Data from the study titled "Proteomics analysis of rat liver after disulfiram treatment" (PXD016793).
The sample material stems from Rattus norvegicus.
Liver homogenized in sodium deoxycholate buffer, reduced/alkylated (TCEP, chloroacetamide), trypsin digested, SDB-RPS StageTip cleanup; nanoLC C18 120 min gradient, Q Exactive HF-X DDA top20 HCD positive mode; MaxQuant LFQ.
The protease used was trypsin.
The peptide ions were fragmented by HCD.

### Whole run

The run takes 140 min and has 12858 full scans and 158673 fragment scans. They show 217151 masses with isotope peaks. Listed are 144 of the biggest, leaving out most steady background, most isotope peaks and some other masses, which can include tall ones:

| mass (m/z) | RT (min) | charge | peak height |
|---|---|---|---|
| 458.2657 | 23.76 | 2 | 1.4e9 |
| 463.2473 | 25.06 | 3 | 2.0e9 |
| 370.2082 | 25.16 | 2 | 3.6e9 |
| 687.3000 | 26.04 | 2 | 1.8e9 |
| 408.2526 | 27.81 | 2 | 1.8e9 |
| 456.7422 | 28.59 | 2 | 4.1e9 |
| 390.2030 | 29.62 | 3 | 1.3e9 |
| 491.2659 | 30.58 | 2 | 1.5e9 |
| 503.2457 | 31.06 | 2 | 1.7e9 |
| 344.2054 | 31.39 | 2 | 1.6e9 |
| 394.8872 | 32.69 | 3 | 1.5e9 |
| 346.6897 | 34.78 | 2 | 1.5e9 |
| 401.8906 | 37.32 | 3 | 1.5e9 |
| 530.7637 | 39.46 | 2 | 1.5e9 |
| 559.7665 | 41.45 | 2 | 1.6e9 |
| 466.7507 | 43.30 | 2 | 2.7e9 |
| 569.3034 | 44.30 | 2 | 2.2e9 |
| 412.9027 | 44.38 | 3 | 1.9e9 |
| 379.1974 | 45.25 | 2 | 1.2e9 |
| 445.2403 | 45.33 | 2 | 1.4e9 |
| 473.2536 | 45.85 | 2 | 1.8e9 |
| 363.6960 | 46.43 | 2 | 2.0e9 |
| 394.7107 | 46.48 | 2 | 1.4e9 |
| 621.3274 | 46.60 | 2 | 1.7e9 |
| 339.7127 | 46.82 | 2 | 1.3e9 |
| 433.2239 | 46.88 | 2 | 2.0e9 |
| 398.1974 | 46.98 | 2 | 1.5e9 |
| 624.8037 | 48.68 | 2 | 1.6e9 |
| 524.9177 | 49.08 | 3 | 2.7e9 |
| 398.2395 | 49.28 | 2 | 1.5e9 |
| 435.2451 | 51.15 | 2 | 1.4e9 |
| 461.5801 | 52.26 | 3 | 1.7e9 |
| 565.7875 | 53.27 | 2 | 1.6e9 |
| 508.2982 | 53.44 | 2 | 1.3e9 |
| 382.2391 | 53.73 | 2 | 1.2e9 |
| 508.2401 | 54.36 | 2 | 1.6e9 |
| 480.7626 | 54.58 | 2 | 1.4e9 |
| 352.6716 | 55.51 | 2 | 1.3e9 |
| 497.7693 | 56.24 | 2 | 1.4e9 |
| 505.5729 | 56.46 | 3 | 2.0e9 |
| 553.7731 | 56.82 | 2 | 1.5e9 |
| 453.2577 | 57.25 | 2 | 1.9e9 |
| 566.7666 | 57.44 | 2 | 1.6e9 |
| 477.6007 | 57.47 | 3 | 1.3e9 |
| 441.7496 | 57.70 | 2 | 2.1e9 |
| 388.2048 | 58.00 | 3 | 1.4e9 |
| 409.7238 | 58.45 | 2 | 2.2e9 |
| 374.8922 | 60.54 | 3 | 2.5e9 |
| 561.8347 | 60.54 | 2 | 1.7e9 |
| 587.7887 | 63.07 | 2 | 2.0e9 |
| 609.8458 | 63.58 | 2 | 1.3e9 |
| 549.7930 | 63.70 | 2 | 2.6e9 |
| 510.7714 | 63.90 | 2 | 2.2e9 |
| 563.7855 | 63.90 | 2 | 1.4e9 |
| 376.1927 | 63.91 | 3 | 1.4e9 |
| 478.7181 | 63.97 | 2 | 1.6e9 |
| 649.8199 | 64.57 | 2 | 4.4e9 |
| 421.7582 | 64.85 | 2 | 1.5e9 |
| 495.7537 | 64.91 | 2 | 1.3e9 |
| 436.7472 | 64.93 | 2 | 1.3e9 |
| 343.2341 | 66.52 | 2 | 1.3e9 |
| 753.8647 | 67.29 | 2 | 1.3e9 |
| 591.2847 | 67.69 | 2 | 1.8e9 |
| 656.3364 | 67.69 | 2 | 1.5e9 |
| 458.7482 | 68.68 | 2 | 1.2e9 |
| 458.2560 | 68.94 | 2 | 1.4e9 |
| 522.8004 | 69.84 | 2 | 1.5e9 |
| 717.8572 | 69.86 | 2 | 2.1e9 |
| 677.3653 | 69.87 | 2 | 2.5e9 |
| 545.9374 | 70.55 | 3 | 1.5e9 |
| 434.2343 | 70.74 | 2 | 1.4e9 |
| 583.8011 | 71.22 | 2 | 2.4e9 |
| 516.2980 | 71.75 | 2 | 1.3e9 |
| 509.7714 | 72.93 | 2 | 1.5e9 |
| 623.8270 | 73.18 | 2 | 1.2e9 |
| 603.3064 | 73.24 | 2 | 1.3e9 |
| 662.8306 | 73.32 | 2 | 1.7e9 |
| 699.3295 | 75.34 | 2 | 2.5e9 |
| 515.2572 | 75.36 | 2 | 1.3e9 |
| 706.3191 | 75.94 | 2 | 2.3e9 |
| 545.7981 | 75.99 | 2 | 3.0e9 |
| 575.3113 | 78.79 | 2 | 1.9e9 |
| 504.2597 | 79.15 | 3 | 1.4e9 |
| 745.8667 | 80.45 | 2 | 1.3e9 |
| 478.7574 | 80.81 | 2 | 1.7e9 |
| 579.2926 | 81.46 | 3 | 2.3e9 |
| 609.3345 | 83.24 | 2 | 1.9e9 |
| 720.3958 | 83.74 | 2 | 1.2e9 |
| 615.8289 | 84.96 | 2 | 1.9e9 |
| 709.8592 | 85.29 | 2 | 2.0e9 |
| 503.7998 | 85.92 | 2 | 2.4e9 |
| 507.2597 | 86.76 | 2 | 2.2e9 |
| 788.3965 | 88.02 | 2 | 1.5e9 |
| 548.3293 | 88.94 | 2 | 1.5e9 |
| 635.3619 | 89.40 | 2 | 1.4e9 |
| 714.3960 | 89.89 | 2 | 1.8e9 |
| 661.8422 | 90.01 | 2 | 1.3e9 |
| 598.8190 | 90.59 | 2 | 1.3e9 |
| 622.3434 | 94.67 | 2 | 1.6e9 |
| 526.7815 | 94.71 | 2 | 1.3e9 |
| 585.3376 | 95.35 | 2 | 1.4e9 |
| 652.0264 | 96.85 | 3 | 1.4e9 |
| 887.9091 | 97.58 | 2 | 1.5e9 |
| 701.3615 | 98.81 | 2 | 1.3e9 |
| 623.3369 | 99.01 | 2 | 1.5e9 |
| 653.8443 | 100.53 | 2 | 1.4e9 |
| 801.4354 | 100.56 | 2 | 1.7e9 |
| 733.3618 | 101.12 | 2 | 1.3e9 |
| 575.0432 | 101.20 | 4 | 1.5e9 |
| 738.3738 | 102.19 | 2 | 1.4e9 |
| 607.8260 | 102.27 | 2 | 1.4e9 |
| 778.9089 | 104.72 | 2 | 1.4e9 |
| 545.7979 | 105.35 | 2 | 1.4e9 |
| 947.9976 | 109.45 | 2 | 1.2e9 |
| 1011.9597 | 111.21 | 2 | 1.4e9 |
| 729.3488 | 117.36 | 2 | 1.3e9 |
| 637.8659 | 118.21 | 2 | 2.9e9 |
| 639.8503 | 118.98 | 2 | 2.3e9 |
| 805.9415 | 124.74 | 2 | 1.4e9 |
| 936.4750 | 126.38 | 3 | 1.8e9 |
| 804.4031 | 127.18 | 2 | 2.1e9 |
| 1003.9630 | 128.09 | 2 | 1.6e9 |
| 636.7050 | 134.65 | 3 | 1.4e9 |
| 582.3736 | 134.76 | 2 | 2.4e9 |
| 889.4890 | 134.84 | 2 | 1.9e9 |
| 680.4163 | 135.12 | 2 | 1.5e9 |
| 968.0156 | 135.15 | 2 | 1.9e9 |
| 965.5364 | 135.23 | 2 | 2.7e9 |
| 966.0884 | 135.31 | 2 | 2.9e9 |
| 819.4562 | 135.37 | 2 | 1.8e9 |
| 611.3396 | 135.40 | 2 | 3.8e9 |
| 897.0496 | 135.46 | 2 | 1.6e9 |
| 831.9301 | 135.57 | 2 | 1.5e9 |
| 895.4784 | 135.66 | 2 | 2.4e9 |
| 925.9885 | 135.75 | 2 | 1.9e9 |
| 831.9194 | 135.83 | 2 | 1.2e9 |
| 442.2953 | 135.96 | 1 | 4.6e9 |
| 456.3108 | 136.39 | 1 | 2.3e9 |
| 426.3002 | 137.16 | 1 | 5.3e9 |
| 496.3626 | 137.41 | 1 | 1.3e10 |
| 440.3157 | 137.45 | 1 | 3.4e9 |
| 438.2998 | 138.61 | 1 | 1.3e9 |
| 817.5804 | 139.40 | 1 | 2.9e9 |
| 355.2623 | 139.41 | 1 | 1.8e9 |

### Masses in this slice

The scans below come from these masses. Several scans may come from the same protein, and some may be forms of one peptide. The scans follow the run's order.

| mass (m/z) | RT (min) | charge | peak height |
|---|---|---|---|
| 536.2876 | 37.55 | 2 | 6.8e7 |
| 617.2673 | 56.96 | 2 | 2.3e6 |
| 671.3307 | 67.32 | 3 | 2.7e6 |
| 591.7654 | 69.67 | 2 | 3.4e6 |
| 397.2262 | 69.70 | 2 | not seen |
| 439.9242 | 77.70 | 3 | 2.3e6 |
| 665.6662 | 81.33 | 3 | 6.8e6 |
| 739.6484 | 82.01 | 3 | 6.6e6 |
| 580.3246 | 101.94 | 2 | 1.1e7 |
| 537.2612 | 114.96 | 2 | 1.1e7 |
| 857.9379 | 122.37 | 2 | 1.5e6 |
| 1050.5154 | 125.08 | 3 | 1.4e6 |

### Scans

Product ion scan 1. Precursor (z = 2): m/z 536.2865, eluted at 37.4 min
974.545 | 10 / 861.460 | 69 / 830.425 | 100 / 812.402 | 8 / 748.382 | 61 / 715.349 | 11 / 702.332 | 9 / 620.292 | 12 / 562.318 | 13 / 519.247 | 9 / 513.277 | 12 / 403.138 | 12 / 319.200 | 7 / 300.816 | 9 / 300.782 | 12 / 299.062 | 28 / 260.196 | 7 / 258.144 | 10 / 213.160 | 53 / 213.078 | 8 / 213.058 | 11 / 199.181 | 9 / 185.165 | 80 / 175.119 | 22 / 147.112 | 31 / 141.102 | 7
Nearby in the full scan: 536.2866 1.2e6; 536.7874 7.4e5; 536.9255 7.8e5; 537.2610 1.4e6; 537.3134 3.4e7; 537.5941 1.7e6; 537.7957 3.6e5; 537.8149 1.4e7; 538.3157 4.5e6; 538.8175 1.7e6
Proposed peptide: not identified

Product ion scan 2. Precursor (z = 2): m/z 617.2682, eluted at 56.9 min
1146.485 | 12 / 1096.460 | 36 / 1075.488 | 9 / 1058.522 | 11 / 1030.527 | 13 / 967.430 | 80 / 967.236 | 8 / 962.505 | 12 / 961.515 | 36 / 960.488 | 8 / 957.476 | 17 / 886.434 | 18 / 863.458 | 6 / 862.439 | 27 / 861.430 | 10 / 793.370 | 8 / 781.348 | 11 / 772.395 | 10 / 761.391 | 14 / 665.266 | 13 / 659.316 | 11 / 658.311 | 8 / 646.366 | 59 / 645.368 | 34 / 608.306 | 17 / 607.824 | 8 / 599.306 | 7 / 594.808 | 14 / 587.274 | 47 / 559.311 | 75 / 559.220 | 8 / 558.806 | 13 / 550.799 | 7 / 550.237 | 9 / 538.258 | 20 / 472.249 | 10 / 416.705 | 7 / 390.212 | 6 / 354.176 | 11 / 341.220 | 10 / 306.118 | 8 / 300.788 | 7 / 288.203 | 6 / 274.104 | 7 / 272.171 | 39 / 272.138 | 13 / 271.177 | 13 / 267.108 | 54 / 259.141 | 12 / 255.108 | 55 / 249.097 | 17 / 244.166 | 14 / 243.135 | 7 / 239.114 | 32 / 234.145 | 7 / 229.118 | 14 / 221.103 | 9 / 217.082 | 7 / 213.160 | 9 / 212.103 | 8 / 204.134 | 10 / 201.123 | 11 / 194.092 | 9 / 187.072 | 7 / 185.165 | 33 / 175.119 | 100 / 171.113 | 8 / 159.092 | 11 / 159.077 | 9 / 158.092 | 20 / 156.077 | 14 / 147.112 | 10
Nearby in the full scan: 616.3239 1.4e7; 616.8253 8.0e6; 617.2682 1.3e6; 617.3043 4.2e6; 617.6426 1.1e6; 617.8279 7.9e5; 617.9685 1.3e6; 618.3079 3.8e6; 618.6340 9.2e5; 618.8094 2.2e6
Proposed peptide: HEWQDEFSR
How sure: high, 99%
From: F-box only protein 4 (Fbxo4, A6KGC3)
Identified fragments: y1-NH3 = 158.09 | immonium W = 159.09 | y1 = 175.12 | a2 = 239.11 | b2-H2O = 249.10 | b2 = 267.11 | y4 = 538.26 | y6 = 781.35 | y7 = 967.43 | y8 = 1096.46

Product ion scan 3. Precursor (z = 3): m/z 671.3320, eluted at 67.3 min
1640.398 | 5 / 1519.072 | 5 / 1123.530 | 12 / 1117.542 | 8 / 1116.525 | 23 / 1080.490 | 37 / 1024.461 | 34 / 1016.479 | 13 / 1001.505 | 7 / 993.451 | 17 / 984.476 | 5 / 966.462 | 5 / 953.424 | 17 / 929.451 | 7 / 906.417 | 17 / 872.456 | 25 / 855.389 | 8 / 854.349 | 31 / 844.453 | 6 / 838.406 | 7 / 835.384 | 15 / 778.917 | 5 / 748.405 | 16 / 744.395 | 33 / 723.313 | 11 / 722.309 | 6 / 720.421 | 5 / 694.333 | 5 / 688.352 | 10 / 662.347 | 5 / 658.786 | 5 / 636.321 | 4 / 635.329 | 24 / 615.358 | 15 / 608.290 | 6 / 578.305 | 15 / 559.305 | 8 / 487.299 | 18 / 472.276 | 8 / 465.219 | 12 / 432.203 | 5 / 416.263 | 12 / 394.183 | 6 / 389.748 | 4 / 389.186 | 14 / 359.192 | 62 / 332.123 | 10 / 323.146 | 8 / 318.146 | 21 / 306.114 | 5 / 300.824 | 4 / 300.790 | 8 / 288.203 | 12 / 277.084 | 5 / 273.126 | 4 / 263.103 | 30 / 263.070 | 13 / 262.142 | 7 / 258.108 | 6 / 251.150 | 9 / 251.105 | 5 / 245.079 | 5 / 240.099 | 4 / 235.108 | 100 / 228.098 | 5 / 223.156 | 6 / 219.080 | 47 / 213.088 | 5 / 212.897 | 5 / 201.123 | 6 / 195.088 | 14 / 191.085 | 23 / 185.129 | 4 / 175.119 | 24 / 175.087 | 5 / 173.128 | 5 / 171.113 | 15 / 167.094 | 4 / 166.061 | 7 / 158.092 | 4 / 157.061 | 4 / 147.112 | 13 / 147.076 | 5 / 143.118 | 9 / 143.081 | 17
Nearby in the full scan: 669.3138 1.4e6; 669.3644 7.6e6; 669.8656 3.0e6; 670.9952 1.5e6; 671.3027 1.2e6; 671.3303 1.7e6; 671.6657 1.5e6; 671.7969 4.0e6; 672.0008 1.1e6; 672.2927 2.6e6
Proposed peptide: GHQAALGLM(ox)DEQEQAQLR at M+1
How sure: high, 99%
From: Secernin-2 (Scrn2, Q6AYR8)
Identified fragments: y1-NH3 = 158.09 | a2 = 167.09 | y1 = 175.12 | b2 = 195.09 | y2 = 288.20 | internal GLM(ox) = 318.15 | b3 = 323.15 | b4 = 394.18 | y3 = 416.26 | b5 = 465.22 | y4 = 487.30 | b6 = 578.31 | y5 = 615.36 | b7 = 635.33 | y6 = 744.40 | b8 = 748.41 | y7 = 872.46 | y8-NH3 = 984.48 | b10-NH3 = 993.45 | y8 = 1001.51 | y9 = 1116.53

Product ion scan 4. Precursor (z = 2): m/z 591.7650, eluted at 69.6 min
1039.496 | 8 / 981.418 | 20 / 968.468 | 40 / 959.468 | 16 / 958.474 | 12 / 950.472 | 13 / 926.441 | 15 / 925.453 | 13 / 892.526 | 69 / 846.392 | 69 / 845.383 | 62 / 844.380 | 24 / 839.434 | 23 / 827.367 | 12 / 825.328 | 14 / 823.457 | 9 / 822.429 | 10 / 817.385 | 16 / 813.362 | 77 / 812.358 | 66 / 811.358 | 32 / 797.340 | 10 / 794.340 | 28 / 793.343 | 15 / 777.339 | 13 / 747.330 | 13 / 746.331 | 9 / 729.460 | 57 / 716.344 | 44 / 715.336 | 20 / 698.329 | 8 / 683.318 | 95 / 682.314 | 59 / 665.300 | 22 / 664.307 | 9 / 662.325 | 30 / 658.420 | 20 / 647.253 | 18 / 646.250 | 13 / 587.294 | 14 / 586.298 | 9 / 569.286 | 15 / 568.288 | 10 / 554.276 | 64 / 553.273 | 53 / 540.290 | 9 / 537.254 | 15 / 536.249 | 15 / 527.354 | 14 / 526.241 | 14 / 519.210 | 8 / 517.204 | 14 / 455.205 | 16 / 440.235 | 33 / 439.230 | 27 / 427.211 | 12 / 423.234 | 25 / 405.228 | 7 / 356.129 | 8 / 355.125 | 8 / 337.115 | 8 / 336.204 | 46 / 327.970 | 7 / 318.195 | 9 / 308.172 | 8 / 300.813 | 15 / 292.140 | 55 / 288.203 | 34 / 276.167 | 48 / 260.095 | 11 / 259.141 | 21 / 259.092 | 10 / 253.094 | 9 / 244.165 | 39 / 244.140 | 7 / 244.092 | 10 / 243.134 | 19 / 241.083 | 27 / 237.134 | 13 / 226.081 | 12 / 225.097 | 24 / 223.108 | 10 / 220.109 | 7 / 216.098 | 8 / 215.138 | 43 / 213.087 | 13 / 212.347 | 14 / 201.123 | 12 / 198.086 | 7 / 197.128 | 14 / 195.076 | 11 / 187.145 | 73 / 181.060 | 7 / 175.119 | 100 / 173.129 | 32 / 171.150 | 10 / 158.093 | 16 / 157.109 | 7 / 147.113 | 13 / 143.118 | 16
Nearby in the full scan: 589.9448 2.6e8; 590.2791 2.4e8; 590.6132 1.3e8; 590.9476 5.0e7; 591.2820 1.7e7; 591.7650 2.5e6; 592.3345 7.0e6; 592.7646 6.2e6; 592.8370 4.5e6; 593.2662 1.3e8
Proposed peptide: unidentified

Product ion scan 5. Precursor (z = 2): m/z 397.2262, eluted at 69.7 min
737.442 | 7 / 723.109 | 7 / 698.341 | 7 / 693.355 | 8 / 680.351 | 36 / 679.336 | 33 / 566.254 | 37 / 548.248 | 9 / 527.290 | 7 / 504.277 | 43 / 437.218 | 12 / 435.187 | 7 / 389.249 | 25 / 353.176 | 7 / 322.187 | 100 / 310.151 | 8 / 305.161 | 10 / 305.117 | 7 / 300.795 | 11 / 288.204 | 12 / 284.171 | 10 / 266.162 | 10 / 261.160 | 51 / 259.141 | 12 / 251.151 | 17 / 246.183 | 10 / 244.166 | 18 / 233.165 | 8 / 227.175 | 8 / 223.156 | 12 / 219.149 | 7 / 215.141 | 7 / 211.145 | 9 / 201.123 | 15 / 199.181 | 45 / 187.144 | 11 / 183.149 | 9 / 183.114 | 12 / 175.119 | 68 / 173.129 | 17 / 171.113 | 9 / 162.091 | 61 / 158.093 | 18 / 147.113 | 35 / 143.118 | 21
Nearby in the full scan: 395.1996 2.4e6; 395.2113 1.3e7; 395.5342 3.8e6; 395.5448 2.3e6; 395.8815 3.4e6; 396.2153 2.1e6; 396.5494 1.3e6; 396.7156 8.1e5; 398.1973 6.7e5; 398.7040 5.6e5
Proposed peptide: no confident match

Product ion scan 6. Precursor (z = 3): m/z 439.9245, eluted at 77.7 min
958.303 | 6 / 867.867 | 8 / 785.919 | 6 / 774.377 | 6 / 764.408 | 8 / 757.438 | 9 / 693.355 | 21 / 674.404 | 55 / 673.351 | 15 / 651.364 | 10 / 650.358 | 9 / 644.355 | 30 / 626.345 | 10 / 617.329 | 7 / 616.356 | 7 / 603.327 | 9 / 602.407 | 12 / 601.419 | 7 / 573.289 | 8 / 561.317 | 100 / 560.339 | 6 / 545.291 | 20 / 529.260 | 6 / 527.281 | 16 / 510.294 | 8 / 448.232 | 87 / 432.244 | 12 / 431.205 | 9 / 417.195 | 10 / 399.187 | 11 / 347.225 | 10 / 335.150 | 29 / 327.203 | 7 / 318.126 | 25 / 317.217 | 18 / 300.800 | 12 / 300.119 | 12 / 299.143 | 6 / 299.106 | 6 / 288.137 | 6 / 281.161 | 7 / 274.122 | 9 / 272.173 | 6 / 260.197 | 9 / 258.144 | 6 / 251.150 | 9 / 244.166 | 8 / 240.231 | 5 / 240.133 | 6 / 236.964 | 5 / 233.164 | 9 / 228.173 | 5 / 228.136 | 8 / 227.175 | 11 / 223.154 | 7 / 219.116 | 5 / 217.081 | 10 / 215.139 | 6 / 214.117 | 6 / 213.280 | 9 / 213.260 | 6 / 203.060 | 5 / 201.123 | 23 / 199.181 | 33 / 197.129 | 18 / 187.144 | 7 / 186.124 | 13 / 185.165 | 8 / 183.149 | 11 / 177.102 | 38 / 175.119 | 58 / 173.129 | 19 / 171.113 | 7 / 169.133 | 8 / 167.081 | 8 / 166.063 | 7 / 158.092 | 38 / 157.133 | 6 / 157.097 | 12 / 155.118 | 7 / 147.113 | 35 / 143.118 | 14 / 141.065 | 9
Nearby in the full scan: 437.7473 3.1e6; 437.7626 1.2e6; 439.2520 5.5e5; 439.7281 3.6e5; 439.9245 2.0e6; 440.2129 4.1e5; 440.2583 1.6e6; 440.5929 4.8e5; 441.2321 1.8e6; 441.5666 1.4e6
Proposed peptide: VKTDTVIILC(cam)R
How sure: high, 99%
From: Calcyclin-binding protein (Cacybp, Q6AYK6)
Identified fragments: y1-NH3 = 158.09 | internal TV-CO = 173.13 | y1 = 175.12 | internal II-CO = 199.18 | internal TV = 201.12 | b4-NH3 2+ = 214.12 | internal TD = 217.08 | internal II = 227.18 | b2 = 228.17 | internal LC(cam) = 274.12 | y4 2+ = 281.16 | y2-NH3 = 318.13 | y2 = 335.15 | internal TDTV = 417.20 | y3-NH3 = 431.21 | y3 = 448.23 | b5-H2O = 527.28 | b5 = 545.29 | y4 = 561.32 | b6-H2O = 626.35 | b6 = 644.36 | y5 = 674.40 | b7 = 757.44

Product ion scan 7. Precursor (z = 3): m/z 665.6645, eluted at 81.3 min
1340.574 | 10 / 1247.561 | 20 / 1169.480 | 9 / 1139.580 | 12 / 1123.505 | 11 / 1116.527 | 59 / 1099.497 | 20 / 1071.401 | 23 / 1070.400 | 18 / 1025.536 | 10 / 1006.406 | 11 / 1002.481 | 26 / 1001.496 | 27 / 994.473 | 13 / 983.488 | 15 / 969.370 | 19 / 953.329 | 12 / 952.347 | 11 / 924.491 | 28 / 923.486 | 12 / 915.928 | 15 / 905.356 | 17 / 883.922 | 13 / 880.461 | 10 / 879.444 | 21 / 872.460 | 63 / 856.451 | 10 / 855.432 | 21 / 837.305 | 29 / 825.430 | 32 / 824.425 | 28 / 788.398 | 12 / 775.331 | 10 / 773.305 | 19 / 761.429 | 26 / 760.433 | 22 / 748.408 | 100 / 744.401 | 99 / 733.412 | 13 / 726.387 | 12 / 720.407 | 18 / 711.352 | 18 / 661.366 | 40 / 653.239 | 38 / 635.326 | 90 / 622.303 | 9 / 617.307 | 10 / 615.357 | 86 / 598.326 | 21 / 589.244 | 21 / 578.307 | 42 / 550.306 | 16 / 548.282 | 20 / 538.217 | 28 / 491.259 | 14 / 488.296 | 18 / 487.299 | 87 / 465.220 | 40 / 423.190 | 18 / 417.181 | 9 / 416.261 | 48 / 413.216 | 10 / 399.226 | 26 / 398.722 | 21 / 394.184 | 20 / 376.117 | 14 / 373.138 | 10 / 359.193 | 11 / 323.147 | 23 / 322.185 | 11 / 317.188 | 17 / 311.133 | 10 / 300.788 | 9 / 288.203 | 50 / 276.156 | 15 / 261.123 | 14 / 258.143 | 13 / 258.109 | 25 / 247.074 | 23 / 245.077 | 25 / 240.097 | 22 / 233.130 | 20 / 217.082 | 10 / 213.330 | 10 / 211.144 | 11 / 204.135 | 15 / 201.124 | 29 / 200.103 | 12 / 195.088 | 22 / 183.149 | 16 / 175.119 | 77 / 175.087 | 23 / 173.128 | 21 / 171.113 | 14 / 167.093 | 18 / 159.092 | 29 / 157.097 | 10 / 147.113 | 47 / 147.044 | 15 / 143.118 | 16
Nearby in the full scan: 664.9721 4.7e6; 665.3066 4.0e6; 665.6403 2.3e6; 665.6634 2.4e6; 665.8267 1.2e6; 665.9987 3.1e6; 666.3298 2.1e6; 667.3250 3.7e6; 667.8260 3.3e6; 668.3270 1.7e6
Proposed peptide: GHQAALGLMDEQEQAQLR
How sure: high, 99%
From: Secernin-2 (Scrn2, Q6AYR8)
Identified fragments: internal LG-CO = 143.12 | a2 = 167.09 | internal LG = 171.11 | y1 = 175.12 | b2 = 195.09 | internal QA = 200.10 | internal DE-CO = 217.08 | internal EQ-H2O = 240.10 | internal DE = 245.08 | internal MD = 247.07 | internal EQ = 258.11 | y2 = 288.20 | b3 = 323.15 | internal DEQ = 373.14 | internal MDE = 376.12 | b4 = 394.18 | y3 = 416.26 | internal GLMD = 417.18 | b5 = 465.22 | y4 = 487.30 | a6 = 550.31 | b6 = 578.31 | y5-NH3 = 598.33 | y5 = 615.36 | b7-H2O = 617.31 | b7 = 635.33 | y6-H2O = 726.39 | y6 = 744.40 | b8 = 748.41 | y7-NH3 = 855.43 | y7 = 872.46 | b9 = 879.44 | y8-H2O = 983.49 | b10 = 994.47 | y8 = 1001.50 | y9-NH3 = 1099.50 | y9 = 1116.53 | y10 = 1247.56

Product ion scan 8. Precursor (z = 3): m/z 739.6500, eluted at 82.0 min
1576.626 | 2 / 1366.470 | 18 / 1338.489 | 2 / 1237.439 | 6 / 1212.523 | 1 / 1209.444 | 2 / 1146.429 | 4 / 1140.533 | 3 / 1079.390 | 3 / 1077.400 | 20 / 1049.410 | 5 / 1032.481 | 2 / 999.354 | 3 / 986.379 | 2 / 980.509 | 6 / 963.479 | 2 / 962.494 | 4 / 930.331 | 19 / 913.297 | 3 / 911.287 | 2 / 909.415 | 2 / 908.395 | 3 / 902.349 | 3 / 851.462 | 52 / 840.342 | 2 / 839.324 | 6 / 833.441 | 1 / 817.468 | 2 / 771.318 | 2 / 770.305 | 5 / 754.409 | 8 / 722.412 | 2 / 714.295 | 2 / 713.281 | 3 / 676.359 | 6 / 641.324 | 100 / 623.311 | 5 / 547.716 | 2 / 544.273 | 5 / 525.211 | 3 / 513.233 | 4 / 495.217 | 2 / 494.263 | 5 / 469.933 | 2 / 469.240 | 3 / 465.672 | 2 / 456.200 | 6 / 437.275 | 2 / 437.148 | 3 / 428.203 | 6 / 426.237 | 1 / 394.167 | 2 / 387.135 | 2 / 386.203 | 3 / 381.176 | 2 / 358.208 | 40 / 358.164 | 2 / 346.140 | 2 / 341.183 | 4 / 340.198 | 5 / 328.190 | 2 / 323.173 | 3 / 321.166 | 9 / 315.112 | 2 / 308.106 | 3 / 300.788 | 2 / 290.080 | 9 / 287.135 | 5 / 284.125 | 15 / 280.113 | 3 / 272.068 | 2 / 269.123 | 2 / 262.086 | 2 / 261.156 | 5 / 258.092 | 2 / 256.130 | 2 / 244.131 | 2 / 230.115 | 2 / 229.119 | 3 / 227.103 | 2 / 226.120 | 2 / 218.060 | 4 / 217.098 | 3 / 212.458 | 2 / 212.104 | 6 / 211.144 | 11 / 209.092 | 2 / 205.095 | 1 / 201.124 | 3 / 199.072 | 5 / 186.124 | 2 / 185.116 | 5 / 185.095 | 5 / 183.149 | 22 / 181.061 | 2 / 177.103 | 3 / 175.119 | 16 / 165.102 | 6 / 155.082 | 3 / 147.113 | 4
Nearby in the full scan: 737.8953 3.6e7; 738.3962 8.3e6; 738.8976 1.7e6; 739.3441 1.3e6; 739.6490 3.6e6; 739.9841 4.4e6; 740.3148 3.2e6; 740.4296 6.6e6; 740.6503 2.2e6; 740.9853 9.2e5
Proposed peptide: GFNHPC(cam)GC(cam)FC(cam)EPLPGEPNK
How sure: high, 99%
From: StAR-related lipid transfer domain containing 5 (Stard5, A0ABK0LUE0)
Identified fragments: y1 = 147.11 | internal PG = 155.08 | a2 = 177.10 | internal PL-CO = 183.15 | b2 = 205.10 | internal EP-H2O = 209.09 | internal PL = 211.14 | internal PN = 212.10 | internal C(cam)G = 218.06 | internal EP = 227.10 | y4 2+ = 244.13 | internal PC(cam) = 258.09 | y2 = 261.16 | internal C(cam)E-CO = 262.09 | internal C(cam)E-H2O = 272.07 | internal C(cam)F-CO = 280.11 | internal PGE = 284.13 | internal C(cam)E = 290.08 | internal C(cam)F = 308.11 | internal PC(cam)G = 315.11 | y6 2+ = 321.17 | y3-H2O = 340.20 | y3-NH3 = 341.18 | y3 = 358.21 | internal PGEP = 381.18 | internal C(cam)EP = 387.14 | y8 2+ = 426.24 | a4 = 428.20 | internal FC(cam)E = 437.15 | b4 = 456.20 | b8 2+ = 465.67 | y4-H2O = 469.24 | internal PLPGE = 494.26 | internal PGEPN = 495.22 | y5 = 544.27 | y6-H2O = 623.31 | y6 = 641.32 | b6 = 713.28 | y7 = 754.41 | b7 = 770.31 | y8-H2O = 833.44 | y8 = 851.46 | b8-NH3 = 913.30 | b8 = 930.33 | y9-H2O = 962.49 | y9-NH3 = 963.48 | y9 = 980.51 | a9 = 1049.41 | b9 = 1077.40 | y10 = 1140.53 | a10 = 1209.44 | b10 = 1237.44 | a11 = 1338.49 | b11 = 1366.47 | b13 = 1576.63

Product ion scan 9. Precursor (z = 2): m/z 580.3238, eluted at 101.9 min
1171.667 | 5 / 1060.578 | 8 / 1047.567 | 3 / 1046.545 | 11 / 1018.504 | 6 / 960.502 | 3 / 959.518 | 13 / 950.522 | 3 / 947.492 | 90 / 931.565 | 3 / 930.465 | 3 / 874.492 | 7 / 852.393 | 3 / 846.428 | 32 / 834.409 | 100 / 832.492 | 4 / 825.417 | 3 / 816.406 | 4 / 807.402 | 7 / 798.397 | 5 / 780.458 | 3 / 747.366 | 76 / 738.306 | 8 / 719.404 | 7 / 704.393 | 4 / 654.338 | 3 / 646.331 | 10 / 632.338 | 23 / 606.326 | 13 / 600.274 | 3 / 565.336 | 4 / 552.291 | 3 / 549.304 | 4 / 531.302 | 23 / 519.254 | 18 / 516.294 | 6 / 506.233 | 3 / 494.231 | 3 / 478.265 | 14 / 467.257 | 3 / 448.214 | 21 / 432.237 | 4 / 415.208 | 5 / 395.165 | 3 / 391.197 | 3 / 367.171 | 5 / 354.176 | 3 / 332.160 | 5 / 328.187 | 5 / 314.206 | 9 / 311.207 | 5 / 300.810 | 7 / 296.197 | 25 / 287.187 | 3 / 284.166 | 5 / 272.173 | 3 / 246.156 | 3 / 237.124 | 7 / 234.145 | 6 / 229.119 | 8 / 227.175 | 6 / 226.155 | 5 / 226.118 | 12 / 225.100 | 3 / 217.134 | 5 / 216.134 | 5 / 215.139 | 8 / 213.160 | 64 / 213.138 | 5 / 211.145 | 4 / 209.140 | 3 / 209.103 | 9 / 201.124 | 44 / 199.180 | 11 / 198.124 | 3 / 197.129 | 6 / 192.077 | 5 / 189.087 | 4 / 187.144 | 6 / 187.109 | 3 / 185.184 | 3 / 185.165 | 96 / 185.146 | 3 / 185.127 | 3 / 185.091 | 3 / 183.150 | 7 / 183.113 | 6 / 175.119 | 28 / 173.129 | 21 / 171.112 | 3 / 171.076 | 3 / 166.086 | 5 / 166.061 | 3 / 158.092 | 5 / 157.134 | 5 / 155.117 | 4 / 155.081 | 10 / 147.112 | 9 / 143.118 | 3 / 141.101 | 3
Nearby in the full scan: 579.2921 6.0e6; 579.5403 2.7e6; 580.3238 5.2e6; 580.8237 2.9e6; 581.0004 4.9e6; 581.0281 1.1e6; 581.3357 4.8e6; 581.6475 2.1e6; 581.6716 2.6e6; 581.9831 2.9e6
Proposed peptide: no reliable match

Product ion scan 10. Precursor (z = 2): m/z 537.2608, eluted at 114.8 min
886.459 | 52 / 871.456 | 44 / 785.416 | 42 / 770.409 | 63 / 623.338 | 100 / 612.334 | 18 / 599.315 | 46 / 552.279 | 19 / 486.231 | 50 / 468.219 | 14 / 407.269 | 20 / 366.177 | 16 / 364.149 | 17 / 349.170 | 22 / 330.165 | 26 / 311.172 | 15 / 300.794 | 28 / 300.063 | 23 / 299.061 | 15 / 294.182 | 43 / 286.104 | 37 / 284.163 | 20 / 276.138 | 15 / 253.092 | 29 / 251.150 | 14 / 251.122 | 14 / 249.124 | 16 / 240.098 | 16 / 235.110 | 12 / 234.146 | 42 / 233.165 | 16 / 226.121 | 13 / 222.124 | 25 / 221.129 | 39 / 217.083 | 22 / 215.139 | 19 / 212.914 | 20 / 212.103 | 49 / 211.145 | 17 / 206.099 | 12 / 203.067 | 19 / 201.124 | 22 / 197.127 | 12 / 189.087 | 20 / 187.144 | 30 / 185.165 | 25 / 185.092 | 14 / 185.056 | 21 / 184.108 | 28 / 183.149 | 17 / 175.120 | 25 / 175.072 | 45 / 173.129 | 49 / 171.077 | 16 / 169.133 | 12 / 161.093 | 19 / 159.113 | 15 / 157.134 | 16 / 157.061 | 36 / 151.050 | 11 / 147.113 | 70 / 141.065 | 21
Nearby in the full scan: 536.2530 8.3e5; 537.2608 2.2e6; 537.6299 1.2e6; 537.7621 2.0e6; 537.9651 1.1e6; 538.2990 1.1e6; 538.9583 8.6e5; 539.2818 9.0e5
Proposed peptide: unassigned

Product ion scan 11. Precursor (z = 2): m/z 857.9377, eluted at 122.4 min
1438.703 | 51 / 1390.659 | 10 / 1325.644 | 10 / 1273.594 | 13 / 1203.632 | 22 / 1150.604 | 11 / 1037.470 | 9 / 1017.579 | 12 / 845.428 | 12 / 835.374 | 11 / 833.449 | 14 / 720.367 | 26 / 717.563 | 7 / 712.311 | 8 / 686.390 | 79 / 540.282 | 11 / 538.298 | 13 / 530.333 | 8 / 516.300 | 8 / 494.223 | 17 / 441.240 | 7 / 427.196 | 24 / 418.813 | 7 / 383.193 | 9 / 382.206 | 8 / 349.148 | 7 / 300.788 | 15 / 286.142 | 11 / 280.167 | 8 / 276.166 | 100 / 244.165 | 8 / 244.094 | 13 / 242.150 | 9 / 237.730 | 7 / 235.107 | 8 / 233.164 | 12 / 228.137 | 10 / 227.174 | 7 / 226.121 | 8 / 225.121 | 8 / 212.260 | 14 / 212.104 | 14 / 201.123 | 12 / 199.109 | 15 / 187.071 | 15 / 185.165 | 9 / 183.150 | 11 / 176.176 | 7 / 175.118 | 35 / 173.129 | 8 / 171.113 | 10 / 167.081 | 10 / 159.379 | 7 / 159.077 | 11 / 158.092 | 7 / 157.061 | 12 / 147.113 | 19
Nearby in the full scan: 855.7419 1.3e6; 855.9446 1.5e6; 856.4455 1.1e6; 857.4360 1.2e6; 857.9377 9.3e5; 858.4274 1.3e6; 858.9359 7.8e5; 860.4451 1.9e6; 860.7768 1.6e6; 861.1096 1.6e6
Proposed peptide: EPVGEGEALLGM(ox)DLLR
How sure: fairly high, 90%
From: Secernin-2 (Scrn2, Q6AYR8)
Identified fragments: y1-NH3 = 158.09 | y1 = 175.12 | a2 = 199.11 | b4 = 383.19 | b5-H2O = 494.22 | y6 = 720.37 | y7 = 833.45 | y9 = 1017.58 | y11 = 1203.63

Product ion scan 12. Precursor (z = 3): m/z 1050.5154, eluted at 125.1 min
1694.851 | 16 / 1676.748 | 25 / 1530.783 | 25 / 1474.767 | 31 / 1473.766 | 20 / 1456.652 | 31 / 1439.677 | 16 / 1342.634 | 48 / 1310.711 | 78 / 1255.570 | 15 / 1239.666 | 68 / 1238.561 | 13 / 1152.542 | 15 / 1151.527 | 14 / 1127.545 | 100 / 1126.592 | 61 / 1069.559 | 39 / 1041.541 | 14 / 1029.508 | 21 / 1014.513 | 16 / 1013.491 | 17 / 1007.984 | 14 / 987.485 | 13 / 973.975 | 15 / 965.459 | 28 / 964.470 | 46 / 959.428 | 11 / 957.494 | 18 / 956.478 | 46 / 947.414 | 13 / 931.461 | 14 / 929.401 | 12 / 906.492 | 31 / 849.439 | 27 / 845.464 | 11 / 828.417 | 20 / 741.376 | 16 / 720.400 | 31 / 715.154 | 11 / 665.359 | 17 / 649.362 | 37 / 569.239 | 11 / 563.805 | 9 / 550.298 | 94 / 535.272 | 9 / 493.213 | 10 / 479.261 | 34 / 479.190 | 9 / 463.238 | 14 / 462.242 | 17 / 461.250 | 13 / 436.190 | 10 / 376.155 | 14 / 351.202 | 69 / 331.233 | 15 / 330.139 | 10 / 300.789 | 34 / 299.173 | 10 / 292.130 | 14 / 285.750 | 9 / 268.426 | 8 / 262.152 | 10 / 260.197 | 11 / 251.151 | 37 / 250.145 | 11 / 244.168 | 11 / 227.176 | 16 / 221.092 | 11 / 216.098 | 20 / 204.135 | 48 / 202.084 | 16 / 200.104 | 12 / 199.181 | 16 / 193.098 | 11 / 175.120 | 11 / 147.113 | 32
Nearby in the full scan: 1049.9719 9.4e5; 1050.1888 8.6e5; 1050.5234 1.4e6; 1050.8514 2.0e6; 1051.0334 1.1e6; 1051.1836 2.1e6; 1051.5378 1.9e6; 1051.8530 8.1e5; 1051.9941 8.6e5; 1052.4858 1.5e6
Proposed peptide: LLAETHYQLGLAYGYNSQYDEAVAQFGK
How sure: high, 99%
From: Nuclear autoantigenic sperm protein (Nasp, Q66HD3)
Identified fragments: y1 = 147.11 | internal YG-CO = 193.10 | a2 = 199.18 | internal AQ = 200.10 | y2 = 204.14 | internal SQ = 216.10 | internal YG = 221.09 | b2 = 227.18 | internal YQ = 292.13 | internal QLG = 299.17 | internal NSQ = 330.14 | y3 = 351.20 | y4-H2O = 461.25 | y4-NH3 = 462.24 | y4 = 479.26 | y5 = 550.30 | b10 2+ = 563.81 | y6 = 649.36 | b6 = 665.36 | y7 = 720.40 | b7 = 828.42 | y8 = 849.44 | y17-NH3 2+ = 947.41 | b8 = 956.48 | y9 = 964.47 | b9 = 1069.56 | b10 = 1126.59 | y10 = 1127.55 | y21-H2O 2+ = 1152.54 | y11-NH3 = 1238.56 | b11 = 1239.67 | b12 = 1310.71 | y12 = 1342.63 | y13 = 1456.65 | b13 = 1473.77 | b13 isotope = 1474.77 | b14 = 1530.78 | y15 = 1676.75

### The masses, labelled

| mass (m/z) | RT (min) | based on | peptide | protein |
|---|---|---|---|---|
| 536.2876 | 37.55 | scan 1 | unknown | - |
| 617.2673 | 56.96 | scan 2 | HEWQDEFSR | Fbxo4 |
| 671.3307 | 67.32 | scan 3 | GHQAALGLM(ox)DEQEQAQLR at M+1 | Scrn2 |
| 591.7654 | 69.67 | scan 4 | unknown | - |
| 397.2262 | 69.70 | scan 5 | unknown | - |
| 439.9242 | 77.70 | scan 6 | VKTDTVIILC(cam)R | Cacybp |
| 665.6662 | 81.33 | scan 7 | GHQAALGLMDEQEQAQLR | Scrn2 |
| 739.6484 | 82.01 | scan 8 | GFNHPC(cam)GC(cam)FC(cam)EPLPGEPNK | Stard5 |
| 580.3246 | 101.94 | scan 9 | unknown | - |
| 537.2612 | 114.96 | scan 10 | unknown | - |
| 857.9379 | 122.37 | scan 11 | EPVGEGEALLGM(ox)DLLR | Scrn2 |
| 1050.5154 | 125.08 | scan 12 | LLAETHYQLGLAYGYNSQYDEAVAQFGK | Nasp |

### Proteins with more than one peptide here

- Scans 3, 7 and 11: 2 peptides of Secernin-2 (Scrn2, Q6AYR8). These scans cover residues 104-119 and 361-378 of its 423 residues.